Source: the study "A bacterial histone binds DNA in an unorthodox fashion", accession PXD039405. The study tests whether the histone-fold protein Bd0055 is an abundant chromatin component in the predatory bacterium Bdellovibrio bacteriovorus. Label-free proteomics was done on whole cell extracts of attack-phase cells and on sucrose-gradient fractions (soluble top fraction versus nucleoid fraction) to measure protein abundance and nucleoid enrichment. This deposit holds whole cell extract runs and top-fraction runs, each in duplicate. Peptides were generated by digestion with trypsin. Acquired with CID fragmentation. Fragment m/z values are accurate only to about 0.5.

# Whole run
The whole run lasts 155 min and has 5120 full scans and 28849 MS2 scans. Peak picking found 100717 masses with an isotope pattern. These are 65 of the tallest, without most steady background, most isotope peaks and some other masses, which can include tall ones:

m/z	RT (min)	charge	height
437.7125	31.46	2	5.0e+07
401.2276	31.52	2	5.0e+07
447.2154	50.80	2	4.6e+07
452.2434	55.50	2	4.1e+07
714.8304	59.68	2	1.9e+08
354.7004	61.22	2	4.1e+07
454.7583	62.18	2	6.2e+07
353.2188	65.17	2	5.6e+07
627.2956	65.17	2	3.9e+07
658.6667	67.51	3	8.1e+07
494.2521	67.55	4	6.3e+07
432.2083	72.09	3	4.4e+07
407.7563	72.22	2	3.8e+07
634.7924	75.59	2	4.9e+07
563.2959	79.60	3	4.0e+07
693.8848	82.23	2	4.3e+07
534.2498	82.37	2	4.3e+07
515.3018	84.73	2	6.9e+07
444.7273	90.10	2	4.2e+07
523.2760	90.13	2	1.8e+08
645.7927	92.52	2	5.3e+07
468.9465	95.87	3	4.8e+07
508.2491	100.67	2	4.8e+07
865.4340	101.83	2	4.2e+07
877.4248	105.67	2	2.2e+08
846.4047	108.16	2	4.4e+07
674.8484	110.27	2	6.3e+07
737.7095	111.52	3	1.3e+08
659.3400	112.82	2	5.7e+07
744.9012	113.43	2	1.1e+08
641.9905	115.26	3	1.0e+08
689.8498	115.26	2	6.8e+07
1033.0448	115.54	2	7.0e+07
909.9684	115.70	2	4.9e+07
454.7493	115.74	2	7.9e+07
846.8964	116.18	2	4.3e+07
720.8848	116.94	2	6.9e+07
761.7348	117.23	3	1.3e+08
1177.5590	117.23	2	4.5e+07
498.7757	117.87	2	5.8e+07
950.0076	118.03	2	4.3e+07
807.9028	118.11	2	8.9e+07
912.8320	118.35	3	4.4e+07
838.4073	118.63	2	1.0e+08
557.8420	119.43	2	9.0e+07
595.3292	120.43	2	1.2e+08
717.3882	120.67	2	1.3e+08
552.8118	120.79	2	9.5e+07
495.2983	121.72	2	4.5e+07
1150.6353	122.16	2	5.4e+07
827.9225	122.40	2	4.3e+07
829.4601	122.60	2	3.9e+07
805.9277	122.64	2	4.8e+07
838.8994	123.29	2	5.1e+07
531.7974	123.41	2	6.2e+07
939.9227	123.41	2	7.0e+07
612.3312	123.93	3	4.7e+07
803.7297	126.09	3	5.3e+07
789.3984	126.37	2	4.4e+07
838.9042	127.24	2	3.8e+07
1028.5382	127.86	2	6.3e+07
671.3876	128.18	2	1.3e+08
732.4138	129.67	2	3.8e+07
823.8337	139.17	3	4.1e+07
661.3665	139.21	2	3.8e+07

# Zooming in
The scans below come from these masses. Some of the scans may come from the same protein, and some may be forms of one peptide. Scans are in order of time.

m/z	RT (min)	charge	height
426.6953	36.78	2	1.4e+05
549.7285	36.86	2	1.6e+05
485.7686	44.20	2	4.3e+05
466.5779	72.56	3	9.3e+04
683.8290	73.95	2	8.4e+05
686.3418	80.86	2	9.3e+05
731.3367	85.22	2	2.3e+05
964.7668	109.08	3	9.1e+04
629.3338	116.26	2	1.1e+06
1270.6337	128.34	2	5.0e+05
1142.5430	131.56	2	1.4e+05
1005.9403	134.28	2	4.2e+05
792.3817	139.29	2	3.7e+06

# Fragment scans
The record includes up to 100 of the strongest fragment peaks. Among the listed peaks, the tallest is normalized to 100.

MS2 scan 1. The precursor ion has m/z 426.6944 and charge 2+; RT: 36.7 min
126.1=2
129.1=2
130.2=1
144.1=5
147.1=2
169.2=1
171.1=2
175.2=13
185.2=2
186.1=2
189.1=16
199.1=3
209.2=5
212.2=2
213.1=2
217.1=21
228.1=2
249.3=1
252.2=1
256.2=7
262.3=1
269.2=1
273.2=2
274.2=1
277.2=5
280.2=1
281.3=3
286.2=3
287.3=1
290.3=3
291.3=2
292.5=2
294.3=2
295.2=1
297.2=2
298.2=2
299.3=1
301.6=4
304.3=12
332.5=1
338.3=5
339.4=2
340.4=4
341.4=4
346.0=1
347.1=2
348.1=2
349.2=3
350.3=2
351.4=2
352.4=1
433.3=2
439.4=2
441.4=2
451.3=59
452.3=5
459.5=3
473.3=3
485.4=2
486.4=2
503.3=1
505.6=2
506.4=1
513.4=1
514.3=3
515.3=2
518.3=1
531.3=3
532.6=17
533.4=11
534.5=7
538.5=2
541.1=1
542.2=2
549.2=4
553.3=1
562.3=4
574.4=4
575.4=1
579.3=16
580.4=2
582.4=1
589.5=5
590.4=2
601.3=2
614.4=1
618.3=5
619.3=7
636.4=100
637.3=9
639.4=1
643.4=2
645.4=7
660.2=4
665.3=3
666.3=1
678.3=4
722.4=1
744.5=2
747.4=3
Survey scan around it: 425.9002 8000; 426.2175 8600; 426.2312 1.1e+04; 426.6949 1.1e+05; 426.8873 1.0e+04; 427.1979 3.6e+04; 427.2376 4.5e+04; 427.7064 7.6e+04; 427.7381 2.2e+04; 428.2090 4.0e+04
Proposed peptides:
- DTGQFER (0.98)
Matched peaks:
175.2	y1
189.1	a2
199.1	b2-H2O
217.1	b2
256.2	b3-H2O
286.2	y2-H2O
304.3	y2
451.3	y3
452.3	y3 isotope
531.3	b5-H2O
549.2	b5
562.3	y4-NH3
579.3	y4
580.4	y4 isotope
618.3	y5-H2O
619.3	y5-NH3
636.4	y5
637.3	y5 isotope
660.2	b6-H2O
678.3	b6

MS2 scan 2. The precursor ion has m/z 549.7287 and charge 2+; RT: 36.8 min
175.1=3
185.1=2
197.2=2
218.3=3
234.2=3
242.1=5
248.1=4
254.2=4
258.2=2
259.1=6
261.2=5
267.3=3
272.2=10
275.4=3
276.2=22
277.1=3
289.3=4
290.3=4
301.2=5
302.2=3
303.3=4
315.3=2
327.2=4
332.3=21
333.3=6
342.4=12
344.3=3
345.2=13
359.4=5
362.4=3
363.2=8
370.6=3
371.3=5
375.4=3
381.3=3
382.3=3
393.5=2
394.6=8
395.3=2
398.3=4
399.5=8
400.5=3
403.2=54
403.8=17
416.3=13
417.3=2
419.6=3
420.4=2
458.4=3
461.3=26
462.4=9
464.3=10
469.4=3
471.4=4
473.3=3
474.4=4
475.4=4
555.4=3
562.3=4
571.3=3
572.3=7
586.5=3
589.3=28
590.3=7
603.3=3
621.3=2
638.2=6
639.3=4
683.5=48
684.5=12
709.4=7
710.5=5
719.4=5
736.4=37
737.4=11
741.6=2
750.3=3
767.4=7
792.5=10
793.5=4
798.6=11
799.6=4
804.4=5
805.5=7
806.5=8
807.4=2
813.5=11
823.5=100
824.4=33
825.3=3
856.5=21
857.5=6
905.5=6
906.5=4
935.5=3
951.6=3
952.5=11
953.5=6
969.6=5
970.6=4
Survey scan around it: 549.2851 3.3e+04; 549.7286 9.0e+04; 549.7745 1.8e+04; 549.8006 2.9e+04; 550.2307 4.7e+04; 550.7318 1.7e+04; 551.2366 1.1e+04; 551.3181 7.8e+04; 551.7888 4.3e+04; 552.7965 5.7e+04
Proposed peptides:
- DC[+57.0215]SFQEGQK (0.99)
Matched peaks:
248.1	a2
276.2	b2
315.3	y3-NH3
332.3	y3
345.2	b3-H2O
363.2	b3
461.3	y4
462.4	y4 isotope
589.3	y5
590.3	y5 isotope
621.3	b5-NH3
638.2	b5
719.4	y6-NH3
736.4	y6
737.4	y6 isotope
750.3	b6-NH3
767.4	b6
805.5	y7-H2O
823.5	y7
952.5	b8
953.5	b8 isotope

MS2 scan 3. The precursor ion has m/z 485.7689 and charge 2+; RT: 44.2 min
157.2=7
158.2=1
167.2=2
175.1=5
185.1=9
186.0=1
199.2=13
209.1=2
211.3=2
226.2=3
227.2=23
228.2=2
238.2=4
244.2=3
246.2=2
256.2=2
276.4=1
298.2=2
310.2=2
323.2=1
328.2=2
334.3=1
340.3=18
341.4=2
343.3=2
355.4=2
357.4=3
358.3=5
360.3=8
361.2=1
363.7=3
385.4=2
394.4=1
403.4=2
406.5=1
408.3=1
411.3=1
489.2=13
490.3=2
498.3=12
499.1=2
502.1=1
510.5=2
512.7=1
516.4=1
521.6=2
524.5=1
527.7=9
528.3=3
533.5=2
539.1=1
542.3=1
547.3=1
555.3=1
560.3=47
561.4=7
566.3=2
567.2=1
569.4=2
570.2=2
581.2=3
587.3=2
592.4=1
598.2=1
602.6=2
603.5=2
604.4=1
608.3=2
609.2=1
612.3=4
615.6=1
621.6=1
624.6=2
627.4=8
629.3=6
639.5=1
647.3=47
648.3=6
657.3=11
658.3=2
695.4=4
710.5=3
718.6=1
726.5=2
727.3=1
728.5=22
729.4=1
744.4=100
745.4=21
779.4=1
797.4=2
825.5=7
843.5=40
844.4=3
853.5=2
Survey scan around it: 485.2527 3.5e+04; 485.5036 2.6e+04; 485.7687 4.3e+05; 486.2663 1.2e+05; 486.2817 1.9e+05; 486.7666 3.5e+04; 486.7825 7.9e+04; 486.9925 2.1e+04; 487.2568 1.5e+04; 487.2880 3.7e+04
Proposed peptides:
- ILPSAENAR (0.99)
Matched peaks:
175.1	y1
199.2	a2
227.2	b2
246.2	y2
360.3	y3
361.2	y3 isotope
489.2	y4
490.3	y4 isotope
560.3	y5
561.4	y5 isotope
629.3	y6-H2O
647.3	y6
648.3	y6 isotope
726.5	y7-H2O
744.4	y7
745.4	y7 isotope

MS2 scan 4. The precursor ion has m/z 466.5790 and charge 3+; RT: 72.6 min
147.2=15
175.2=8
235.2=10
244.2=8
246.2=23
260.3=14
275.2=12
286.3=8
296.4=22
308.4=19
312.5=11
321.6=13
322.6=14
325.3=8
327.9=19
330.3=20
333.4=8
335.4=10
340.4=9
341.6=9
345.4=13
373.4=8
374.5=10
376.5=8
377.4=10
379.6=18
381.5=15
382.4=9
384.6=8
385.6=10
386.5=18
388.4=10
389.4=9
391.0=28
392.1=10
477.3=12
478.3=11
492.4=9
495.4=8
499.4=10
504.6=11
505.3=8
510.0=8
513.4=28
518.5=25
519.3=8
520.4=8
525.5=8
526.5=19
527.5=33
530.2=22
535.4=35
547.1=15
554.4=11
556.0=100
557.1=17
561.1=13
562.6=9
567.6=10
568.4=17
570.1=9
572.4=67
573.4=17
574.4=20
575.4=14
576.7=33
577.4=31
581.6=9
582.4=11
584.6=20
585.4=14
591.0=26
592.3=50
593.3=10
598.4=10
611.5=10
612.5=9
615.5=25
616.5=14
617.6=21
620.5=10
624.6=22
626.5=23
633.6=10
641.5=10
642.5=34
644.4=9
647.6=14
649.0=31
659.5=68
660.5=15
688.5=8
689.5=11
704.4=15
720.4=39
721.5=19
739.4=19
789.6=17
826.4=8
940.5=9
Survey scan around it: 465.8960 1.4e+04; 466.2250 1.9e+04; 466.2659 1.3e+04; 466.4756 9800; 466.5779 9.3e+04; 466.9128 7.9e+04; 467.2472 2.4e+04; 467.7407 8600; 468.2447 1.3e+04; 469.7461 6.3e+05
Proposed peptides:
- GGPHAGDFSNIVVK (0.99)
Matched peaks:
147.2	y1
246.2	y2
345.4	y3
477.3	b6
525.5	y10^2
527.5	b11^2
572.4	y5
573.4	y5 isotope
576.7	b12^2
592.3	b7
593.3	b7 isotope
626.5	b13^2
642.5	y12^2
659.5	y6
660.5	y6 isotope
739.4	b8
826.4	b9
940.5	b10

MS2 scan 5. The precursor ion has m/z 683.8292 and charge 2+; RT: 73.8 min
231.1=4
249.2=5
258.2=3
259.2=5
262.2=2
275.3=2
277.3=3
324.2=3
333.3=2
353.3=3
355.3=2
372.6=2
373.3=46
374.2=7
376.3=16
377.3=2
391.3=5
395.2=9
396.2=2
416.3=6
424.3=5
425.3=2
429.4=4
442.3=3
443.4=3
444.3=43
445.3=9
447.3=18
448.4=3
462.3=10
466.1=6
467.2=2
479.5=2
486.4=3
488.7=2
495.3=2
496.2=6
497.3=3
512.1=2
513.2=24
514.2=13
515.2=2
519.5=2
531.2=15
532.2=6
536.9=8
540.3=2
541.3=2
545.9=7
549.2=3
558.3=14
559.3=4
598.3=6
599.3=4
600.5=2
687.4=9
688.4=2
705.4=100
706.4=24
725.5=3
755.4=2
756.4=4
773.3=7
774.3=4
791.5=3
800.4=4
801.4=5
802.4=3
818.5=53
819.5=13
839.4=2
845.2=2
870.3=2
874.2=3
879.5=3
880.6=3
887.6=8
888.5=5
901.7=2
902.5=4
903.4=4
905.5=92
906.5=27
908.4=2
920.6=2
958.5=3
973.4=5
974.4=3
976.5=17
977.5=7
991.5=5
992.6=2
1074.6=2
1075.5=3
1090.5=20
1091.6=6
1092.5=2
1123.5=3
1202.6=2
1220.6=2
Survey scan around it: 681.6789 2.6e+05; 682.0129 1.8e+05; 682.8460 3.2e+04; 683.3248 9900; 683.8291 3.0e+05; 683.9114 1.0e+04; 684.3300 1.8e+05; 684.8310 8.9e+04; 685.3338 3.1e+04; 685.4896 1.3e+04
Proposed peptides:
- EFNASIEEATQK (0.99)
Matched peaks:
249.2	a2
258.2	y2-NH3
259.2	b2-H2O
277.3	b2
373.3	b3-H2O
376.3	y3
377.3	y3 isotope
391.3	b3
429.4	y4-H2O
444.3	b4-H2O
447.3	y4
448.4	y4 isotope
462.3	b4
531.2	b5-H2O
549.2	b5
558.3	y5-H2O
687.4	y6-H2O
705.4	y6
706.4	y6 isotope
773.3	b7-H2O
791.5	b7
800.4	y7-H2O
801.4	y7-NH3
802.4	y7-NH3 isotope
818.5	y7
819.5	y7 isotope
887.6	y8-H2O
905.5	y8
906.5	y8 isotope
920.6	b8
958.5	y9-H2O
973.4	b9-H2O
976.5	y9
977.5	y9 isotope
991.5	b9
992.6	b9 isotope
1074.6	b10-H2O
1075.5	b10-NH3
1090.5	y10
1091.6	y10 isotope
1092.5	b10
1202.6	b11-H2O

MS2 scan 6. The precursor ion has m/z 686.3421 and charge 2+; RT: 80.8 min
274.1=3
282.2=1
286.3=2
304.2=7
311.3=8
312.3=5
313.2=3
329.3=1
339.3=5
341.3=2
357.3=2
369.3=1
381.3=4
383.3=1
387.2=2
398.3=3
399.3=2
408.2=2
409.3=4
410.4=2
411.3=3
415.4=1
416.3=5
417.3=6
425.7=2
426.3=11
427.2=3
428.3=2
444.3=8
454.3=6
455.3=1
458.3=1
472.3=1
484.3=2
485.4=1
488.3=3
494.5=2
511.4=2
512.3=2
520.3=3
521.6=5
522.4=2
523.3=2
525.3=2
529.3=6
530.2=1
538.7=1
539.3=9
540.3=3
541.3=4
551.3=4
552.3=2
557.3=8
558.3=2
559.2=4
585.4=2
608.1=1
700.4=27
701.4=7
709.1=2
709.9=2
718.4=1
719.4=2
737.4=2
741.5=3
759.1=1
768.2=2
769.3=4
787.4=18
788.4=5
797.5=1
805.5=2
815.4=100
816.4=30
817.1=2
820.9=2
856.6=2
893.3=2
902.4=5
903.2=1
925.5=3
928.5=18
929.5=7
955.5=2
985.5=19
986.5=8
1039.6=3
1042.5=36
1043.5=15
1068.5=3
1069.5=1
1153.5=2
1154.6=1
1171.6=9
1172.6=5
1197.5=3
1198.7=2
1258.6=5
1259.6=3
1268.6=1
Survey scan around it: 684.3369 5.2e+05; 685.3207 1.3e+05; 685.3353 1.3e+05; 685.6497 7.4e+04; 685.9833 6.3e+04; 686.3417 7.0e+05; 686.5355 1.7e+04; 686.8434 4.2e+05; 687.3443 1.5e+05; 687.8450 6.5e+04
Proposed peptides:
- ISEGGIDDPALER (0.99)
Matched peaks:
304.2	y2
416.3	a5
417.3	y3
426.3	b5-H2O
444.3	b5
488.3	y4
529.3	a6
539.3	b6-H2O
540.3	b6-H2O isotope
557.3	b6
558.3	b6 isotope
700.4	y6
701.4	y6 isotope
769.3	b8-H2O
787.4	b8
788.4	b8 isotope
815.4	y7
816.4	y7 isotope
928.5	y8
929.5	y8 isotope
985.5	y9
986.5	y9 isotope
1042.5	y10
1043.5	y10 isotope
1068.5	b11
1069.5	b11 isotope
1171.6	y11
1172.6	y11 isotope
1197.5	b12
1198.7	b12 isotope
1258.6	y12
1259.6	y12 isotope

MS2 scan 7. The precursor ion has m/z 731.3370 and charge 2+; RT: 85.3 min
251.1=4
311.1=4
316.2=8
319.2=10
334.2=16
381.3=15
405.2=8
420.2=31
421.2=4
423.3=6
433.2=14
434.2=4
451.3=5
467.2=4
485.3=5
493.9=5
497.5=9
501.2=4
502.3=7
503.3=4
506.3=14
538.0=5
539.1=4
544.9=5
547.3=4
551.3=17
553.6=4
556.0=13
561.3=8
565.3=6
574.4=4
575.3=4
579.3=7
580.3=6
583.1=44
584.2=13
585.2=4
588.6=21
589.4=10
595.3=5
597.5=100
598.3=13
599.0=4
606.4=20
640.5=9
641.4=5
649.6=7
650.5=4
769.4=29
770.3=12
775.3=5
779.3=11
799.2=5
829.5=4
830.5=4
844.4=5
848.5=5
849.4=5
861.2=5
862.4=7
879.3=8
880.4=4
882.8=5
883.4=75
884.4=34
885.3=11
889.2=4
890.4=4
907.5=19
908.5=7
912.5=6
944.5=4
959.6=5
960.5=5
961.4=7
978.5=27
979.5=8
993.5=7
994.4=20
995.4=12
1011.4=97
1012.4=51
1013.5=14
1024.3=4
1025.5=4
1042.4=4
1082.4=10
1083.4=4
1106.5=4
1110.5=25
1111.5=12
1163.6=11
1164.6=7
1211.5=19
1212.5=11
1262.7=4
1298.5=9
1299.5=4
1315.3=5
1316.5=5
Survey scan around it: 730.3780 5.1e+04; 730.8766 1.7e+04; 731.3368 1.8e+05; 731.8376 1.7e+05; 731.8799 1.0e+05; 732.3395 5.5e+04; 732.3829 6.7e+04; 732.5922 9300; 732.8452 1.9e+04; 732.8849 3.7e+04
Proposed peptides:
- YSTVQNWYTGDK (0.99)
Matched peaks:
251.1	b2
319.2	y3
334.2	b3-H2O
420.2	y4
421.2	y4 isotope
423.3	a4
433.2	b4-H2O
434.2	b4-H2O isotope
451.3	b4
506.3	y8^2
551.3	a5
556.0	y9^2
561.3	b5-H2O
565.3	y5-H2O
579.3	b5
583.1	y5
584.2	y5 isotope
597.5	y10-H2O^2
606.4	y10^2
769.4	y6
770.3	y6 isotope
862.4	b7-NH3
879.3	b7
880.4	b7 isotope
883.4	y7
884.4	y7 isotope
993.5	y8-H2O
994.4	y8-NH3
995.4	y8-NH3 isotope
1011.4	y8
1012.4	y8 isotope
1042.4	b8
1110.5	y9
1111.5	y9 isotope
1211.5	y10
1212.5	y10 isotope
1298.5	y11 or b11-NH3

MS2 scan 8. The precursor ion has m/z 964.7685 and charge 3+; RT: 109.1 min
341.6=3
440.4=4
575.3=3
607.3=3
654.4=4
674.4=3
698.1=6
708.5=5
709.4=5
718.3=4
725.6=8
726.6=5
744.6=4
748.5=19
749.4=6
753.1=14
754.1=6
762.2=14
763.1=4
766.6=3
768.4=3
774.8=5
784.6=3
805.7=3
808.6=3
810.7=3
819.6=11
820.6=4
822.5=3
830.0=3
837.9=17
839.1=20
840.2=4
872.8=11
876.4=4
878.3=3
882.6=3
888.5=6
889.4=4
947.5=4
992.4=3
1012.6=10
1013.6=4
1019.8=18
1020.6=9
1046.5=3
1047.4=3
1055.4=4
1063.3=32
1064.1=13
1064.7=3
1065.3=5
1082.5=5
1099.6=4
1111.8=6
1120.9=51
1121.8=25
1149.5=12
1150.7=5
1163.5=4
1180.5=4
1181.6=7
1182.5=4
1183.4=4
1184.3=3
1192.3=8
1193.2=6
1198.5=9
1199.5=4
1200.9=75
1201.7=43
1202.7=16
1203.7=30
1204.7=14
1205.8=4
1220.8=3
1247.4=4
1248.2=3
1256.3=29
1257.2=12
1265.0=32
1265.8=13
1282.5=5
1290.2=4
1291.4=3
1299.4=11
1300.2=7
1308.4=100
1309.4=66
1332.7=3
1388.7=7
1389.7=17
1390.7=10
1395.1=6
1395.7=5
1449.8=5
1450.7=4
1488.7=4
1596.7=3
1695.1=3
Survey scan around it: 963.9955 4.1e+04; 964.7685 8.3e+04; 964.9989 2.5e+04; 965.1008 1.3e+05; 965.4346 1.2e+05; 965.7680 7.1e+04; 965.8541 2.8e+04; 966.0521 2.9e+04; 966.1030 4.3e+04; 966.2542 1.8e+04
Proposed peptides:
- NYSQC[+57.0215]DSMLVGDQSSAHTYPYIEVK (0.99)
Matched peaks:
698.1	y12^2
748.5	y6
749.4	y6 isotope
753.1	y13-H2O^2
762.2	y13^2
768.4	b6
819.6	y14^2
839.1	y15-H2O^2
872.8	b16^2 or y23^3
1012.6	y8
1013.6	y8 isotope
1019.8	y18^2
1063.3	y19^2
1099.6	b9
1120.9	y20^2
1149.5	y9
1150.7	y9 isotope
1180.5	b10-H2O
1198.5	b10
1199.5	b10 isotope
1200.9	y21^2
1220.8	y10
1265.0	y22^2
1299.4	y23-H2O^2 or y23-NH3^2
1308.4	y23^2
1389.7	y24^2

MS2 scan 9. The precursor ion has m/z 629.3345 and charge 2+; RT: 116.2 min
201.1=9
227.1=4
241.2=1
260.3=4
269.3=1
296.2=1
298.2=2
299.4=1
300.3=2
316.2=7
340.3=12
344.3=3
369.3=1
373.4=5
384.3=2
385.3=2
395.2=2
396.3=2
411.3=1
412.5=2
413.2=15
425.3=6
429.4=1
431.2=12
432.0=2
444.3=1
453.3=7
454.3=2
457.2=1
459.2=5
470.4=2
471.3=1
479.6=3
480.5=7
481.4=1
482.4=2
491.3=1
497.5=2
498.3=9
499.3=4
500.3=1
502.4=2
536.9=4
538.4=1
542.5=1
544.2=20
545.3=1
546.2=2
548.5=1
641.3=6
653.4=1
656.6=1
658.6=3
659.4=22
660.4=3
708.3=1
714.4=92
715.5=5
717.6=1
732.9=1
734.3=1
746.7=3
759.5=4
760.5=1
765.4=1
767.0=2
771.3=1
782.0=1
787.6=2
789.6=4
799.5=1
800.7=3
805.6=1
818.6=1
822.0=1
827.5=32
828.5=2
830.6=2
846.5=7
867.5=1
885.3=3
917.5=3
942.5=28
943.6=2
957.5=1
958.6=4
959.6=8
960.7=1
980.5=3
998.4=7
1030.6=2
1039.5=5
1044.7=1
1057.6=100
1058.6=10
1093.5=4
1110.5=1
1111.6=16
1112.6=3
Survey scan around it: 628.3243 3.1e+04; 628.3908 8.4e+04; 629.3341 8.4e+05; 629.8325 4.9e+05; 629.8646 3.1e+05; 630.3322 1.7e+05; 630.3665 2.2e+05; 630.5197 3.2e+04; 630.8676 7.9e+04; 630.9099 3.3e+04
Proposed peptides:
- SLDDLDPELIK (0.70)
- SLDDLDPELLK (0.30)
Mass alone cannot separate the I and L versions.
Matched peaks for the leading candidate:
201.1	b2
260.3	y2
300.3	y5^2
316.2	b3
373.4	y3
413.2	b4-H2O
431.2	b4
432.0	b4 isotope
502.4	y4
544.2	b5
545.3	b5 isotope
641.3	b6-H2O
659.4	b6
660.4	b6 isotope
714.4	y6
715.5	y6 isotope
827.5	y7
828.5	y7 isotope
885.3	b8
942.5	y8
943.6	y8 isotope
980.5	b9-H2O
998.4	b9
1039.5	y9-H2O
1057.6	y9
1058.6	y9 isotope
1093.5	b10-H2O
1111.6	b10
1112.6	b10 isotope

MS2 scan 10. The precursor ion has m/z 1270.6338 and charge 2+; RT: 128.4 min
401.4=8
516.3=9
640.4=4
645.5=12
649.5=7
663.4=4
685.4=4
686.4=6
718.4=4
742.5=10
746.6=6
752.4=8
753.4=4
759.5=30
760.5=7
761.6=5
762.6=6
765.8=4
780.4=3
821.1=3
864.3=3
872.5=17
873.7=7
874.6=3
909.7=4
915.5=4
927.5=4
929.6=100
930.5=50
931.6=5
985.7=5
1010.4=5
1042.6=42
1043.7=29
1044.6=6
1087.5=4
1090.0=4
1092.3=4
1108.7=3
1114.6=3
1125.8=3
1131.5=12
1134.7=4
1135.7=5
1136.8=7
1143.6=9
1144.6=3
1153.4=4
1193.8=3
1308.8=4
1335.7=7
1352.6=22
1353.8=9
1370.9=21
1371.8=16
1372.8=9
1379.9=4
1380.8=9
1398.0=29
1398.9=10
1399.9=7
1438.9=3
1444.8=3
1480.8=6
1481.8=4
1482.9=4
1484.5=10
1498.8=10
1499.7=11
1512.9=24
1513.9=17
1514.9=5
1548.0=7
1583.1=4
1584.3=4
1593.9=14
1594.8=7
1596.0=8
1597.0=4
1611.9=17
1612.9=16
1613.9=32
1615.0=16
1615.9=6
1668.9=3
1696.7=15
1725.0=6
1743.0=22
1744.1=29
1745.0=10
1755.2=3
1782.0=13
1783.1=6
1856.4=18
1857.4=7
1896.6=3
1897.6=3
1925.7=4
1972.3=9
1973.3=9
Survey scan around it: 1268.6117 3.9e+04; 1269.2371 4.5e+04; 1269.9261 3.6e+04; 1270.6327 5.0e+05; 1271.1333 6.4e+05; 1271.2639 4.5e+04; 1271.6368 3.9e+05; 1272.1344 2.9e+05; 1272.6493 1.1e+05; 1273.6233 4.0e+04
Proposed peptides:
- YGFTTDIETDQVQLGLNEDIIR (0.99)
Matched peaks:
401.4	y3
516.3	y4
645.5	y5
685.4	b6
742.5	y6-NH3
759.5	y6
760.5	y6 isotope
872.5	y7
873.7	y7 isotope
909.7	b8-H2O
927.5	b8
929.6	y8
930.5	y8 isotope
1042.6	y9
1043.7	y9 isotope
1143.6	b10
1144.6	b10 isotope
1352.6	b12-H2O
1353.8	b12-H2O isotope
1370.9	b12
1371.8	b12 isotope
1379.9	y12-H2O
1380.8	y12-NH3
1398.0	y12
1398.9	y12 isotope
1480.8	b13-H2O
1498.8	b13
1499.7	b13 isotope
1512.9	y13
1513.9	y13 isotope
1593.9	b14-H2O
1596.0	y14-H2O
1611.9	b14
1612.9	b14 isotope
1613.9	y14
1615.0	y14 isotope
1668.9	b15
1725.0	y15-H2O
1743.0	y15
1744.1	y15 isotope
1782.0	b16
1783.1	b16 isotope

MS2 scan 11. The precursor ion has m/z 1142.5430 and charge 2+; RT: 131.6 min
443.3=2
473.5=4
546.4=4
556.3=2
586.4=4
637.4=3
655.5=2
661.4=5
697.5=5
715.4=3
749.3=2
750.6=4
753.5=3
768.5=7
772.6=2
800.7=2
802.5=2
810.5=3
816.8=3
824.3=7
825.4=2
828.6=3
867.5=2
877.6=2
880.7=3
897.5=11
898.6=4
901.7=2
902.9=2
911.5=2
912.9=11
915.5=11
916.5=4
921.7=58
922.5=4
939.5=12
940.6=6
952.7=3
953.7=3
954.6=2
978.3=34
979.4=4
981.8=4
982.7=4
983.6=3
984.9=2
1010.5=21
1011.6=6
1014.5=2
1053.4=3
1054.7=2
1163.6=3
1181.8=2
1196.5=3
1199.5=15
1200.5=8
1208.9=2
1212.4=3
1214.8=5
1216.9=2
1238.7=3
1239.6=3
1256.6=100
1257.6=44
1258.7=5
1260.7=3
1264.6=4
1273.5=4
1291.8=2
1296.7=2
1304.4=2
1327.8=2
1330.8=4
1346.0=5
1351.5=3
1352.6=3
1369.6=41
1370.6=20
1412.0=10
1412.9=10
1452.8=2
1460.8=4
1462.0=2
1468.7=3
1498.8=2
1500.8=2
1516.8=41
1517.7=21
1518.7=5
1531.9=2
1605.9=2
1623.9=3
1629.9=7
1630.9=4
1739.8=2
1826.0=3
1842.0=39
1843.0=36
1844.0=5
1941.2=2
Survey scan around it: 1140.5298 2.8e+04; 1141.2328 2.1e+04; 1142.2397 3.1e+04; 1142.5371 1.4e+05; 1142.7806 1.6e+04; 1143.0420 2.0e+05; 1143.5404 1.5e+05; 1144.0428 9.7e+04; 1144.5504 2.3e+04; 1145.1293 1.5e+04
Proposed peptides:
- TVELPDLFIGEMDYDSNTPK (0.99)
Matched peaks:
443.3	b4
546.4	y5
637.4	b6-H2O
655.5	b6
661.4	y6
768.5	b7
824.3	y7
825.4	y7 isotope
897.5	b8-H2O
898.6	b8-H2O isotope
912.9	y16-H2O^2 or y16-NH3^2
915.5	b8
916.5	b8 isotope
921.7	y16^2
939.5	y8
940.6	y8 isotope
978.3	y17^2
1010.5	b9-H2O
1011.6	b9-H2O isotope
1053.4	y9-NH3
1199.5	y10
1200.5	y10 isotope
1214.8	b11
1239.6	y11-NH3
1256.6	y11
1257.6	y11 isotope
1327.8	b12-H2O
1369.6	y12
1370.6	y12 isotope
1460.8	b13
1462.0	b13 isotope
1498.8	y13-H2O
1516.8	y13
1517.7	y13 isotope
1605.9	b14-H2O
1623.9	b14
1629.9	y14
1630.9	y14 isotope
1826.0	b16
1842.0	y16
1843.0	y16 isotope

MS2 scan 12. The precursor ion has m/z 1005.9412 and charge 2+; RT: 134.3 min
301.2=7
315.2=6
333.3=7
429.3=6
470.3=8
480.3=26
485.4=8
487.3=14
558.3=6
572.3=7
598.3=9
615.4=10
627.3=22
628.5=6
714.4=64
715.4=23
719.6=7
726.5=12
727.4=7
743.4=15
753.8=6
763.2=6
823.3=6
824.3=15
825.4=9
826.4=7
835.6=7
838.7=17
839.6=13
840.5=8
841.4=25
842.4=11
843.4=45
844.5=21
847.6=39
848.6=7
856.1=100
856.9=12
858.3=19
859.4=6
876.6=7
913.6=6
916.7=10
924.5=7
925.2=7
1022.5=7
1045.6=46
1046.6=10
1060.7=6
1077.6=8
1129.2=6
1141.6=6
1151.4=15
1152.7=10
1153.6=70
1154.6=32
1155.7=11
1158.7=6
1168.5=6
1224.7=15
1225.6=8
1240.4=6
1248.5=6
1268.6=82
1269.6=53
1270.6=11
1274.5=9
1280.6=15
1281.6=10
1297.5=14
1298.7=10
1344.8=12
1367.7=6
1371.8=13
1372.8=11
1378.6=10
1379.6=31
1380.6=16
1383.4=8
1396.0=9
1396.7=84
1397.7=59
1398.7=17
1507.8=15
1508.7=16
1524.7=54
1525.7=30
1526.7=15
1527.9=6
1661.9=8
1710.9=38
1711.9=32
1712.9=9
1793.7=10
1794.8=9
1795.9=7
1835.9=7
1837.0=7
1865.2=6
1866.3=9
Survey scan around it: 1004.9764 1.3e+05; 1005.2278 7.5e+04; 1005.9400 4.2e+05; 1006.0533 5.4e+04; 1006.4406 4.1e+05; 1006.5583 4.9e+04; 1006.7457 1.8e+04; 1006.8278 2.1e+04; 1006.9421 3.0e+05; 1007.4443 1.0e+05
Proposed peptides:
- WNWQQDYFESFFDAK (0.99)
Matched peaks:
301.2	b2
315.2	y3-H2O
333.3	y3
470.3	b3-NH3
480.3	y4
487.3	b3
598.3	b4-NH3
615.4	b4
627.3	y5
628.5	y5 isotope
714.4	y6
715.4	y6 isotope
743.4	b5
841.4	b6-NH3
842.4	b6-NH3 isotope
843.4	y7
844.5	y7 isotope
856.1	y13^2
858.3	b6
859.4	b6 isotope
1151.4	b8-NH3
1153.6	y9
1154.6	y9 isotope
1168.5	b8
1268.6	y10
1269.6	y10 isotope
1280.6	b9-NH3
1281.6	b9-NH3 isotope
1297.5	b9
1298.7	b9 isotope
1378.6	y11-H2O
1379.6	y11-NH3
1380.6	y11-NH3 isotope
1396.7	y11
1397.7	y11 isotope
1507.8	y12-NH3
1508.7	y12-NH3 isotope
1524.7	y12
1525.7	y12 isotope
1710.9	y13
1711.9	y13 isotope
1793.7	b13
1794.8	b13 isotope

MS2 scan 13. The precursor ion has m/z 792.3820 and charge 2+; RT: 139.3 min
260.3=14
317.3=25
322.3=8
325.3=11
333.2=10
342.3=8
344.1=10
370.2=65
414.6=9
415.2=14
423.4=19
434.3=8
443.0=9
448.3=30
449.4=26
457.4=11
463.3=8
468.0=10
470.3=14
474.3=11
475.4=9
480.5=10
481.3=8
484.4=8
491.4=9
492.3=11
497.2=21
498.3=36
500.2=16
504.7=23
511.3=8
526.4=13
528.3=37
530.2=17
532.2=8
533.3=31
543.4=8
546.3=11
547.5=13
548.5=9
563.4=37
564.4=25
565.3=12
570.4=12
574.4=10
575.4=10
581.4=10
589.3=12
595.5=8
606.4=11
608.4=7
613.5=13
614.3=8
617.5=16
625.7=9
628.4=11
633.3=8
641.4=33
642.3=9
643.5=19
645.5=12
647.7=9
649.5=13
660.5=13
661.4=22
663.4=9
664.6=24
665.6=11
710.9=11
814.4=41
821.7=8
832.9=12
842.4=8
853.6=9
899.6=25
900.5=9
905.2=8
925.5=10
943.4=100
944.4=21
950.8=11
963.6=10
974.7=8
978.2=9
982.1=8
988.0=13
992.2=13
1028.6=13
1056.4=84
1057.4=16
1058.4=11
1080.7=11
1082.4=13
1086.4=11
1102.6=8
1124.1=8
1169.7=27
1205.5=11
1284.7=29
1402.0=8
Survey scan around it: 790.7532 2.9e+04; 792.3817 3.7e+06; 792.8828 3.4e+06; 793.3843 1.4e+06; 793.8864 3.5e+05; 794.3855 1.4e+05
Proposed peptides:
- DLADLIEEDFEFK (0.99)
Matched peaks:
415.2	b4
423.4	y3
500.2	a5
511.3	b5-NH3
528.3	b5
570.4	y4
641.4	b6
642.3	b6 isotope
814.4	y6
899.6	b8
900.5	b8 isotope
925.5	y7-H2O
943.4	y7
944.4	y7 isotope
1056.4	y8
1057.4	y8 isotope
1169.7	y9
1284.7	y10

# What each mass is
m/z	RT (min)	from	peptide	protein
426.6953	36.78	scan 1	DTGQFER	sufB
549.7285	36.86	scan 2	DC[+57.0215]SFQEGQK	Protein-arginine deiminase C-terminal domain-containing protein (Q6MLS0)
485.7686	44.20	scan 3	ILPSAENAR	sufB
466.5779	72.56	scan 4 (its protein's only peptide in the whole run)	GGPHAGDFSNIVVK	sodC (rests on one peptide)
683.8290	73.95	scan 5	EFNASIEEATQK	Protein-arginine deiminase C-terminal domain-containing protein (Q6MLS0)
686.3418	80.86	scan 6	ISEGGIDDPALER	Protein-arginine deiminase C-terminal domain-containing protein (Q6MLS0)
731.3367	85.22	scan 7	YSTVQNWYTGDK	sufB
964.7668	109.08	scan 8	NYSQC[+57.0215]DSMLVGDQSSAHTYPYIEVK	sufB
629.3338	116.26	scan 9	SLDDLDPELIK (I or L uncertain)	sufB
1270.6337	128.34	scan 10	YGFTTDIETDQVQLGLNEDIIR	sufB
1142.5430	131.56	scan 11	TVELPDLFIGEMDYDSNTPK	Protein-arginine deiminase C-terminal domain-containing protein (Q6MLS0)
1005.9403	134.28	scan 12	WNWQQDYFESFFDAK	Protein-arginine deiminase C-terminal domain-containing protein (Q6MLS0)
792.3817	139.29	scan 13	DLADLIEEDFEFK	Protein-arginine deiminase C-terminal domain-containing protein (Q6MLS0)

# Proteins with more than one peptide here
- Scans 1, 3, 7, 8, 9 and 10: 6 peptides of ABC transporter permease (sufB, Q6MRA6). These scans cover residues 18-39, 101-111, 220-226, 270-281 and 382-415 of its 485 residues.
- Scans 2, 5, 6, 11, 12 and 13: 6 peptides of Protein-arginine deiminase C-terminal domain-containing protein (Bd1936, Q6MLS0). These scans cover residues 123-137, 166-174, 362-374, 416-440 and 460-479 of its 559 residues.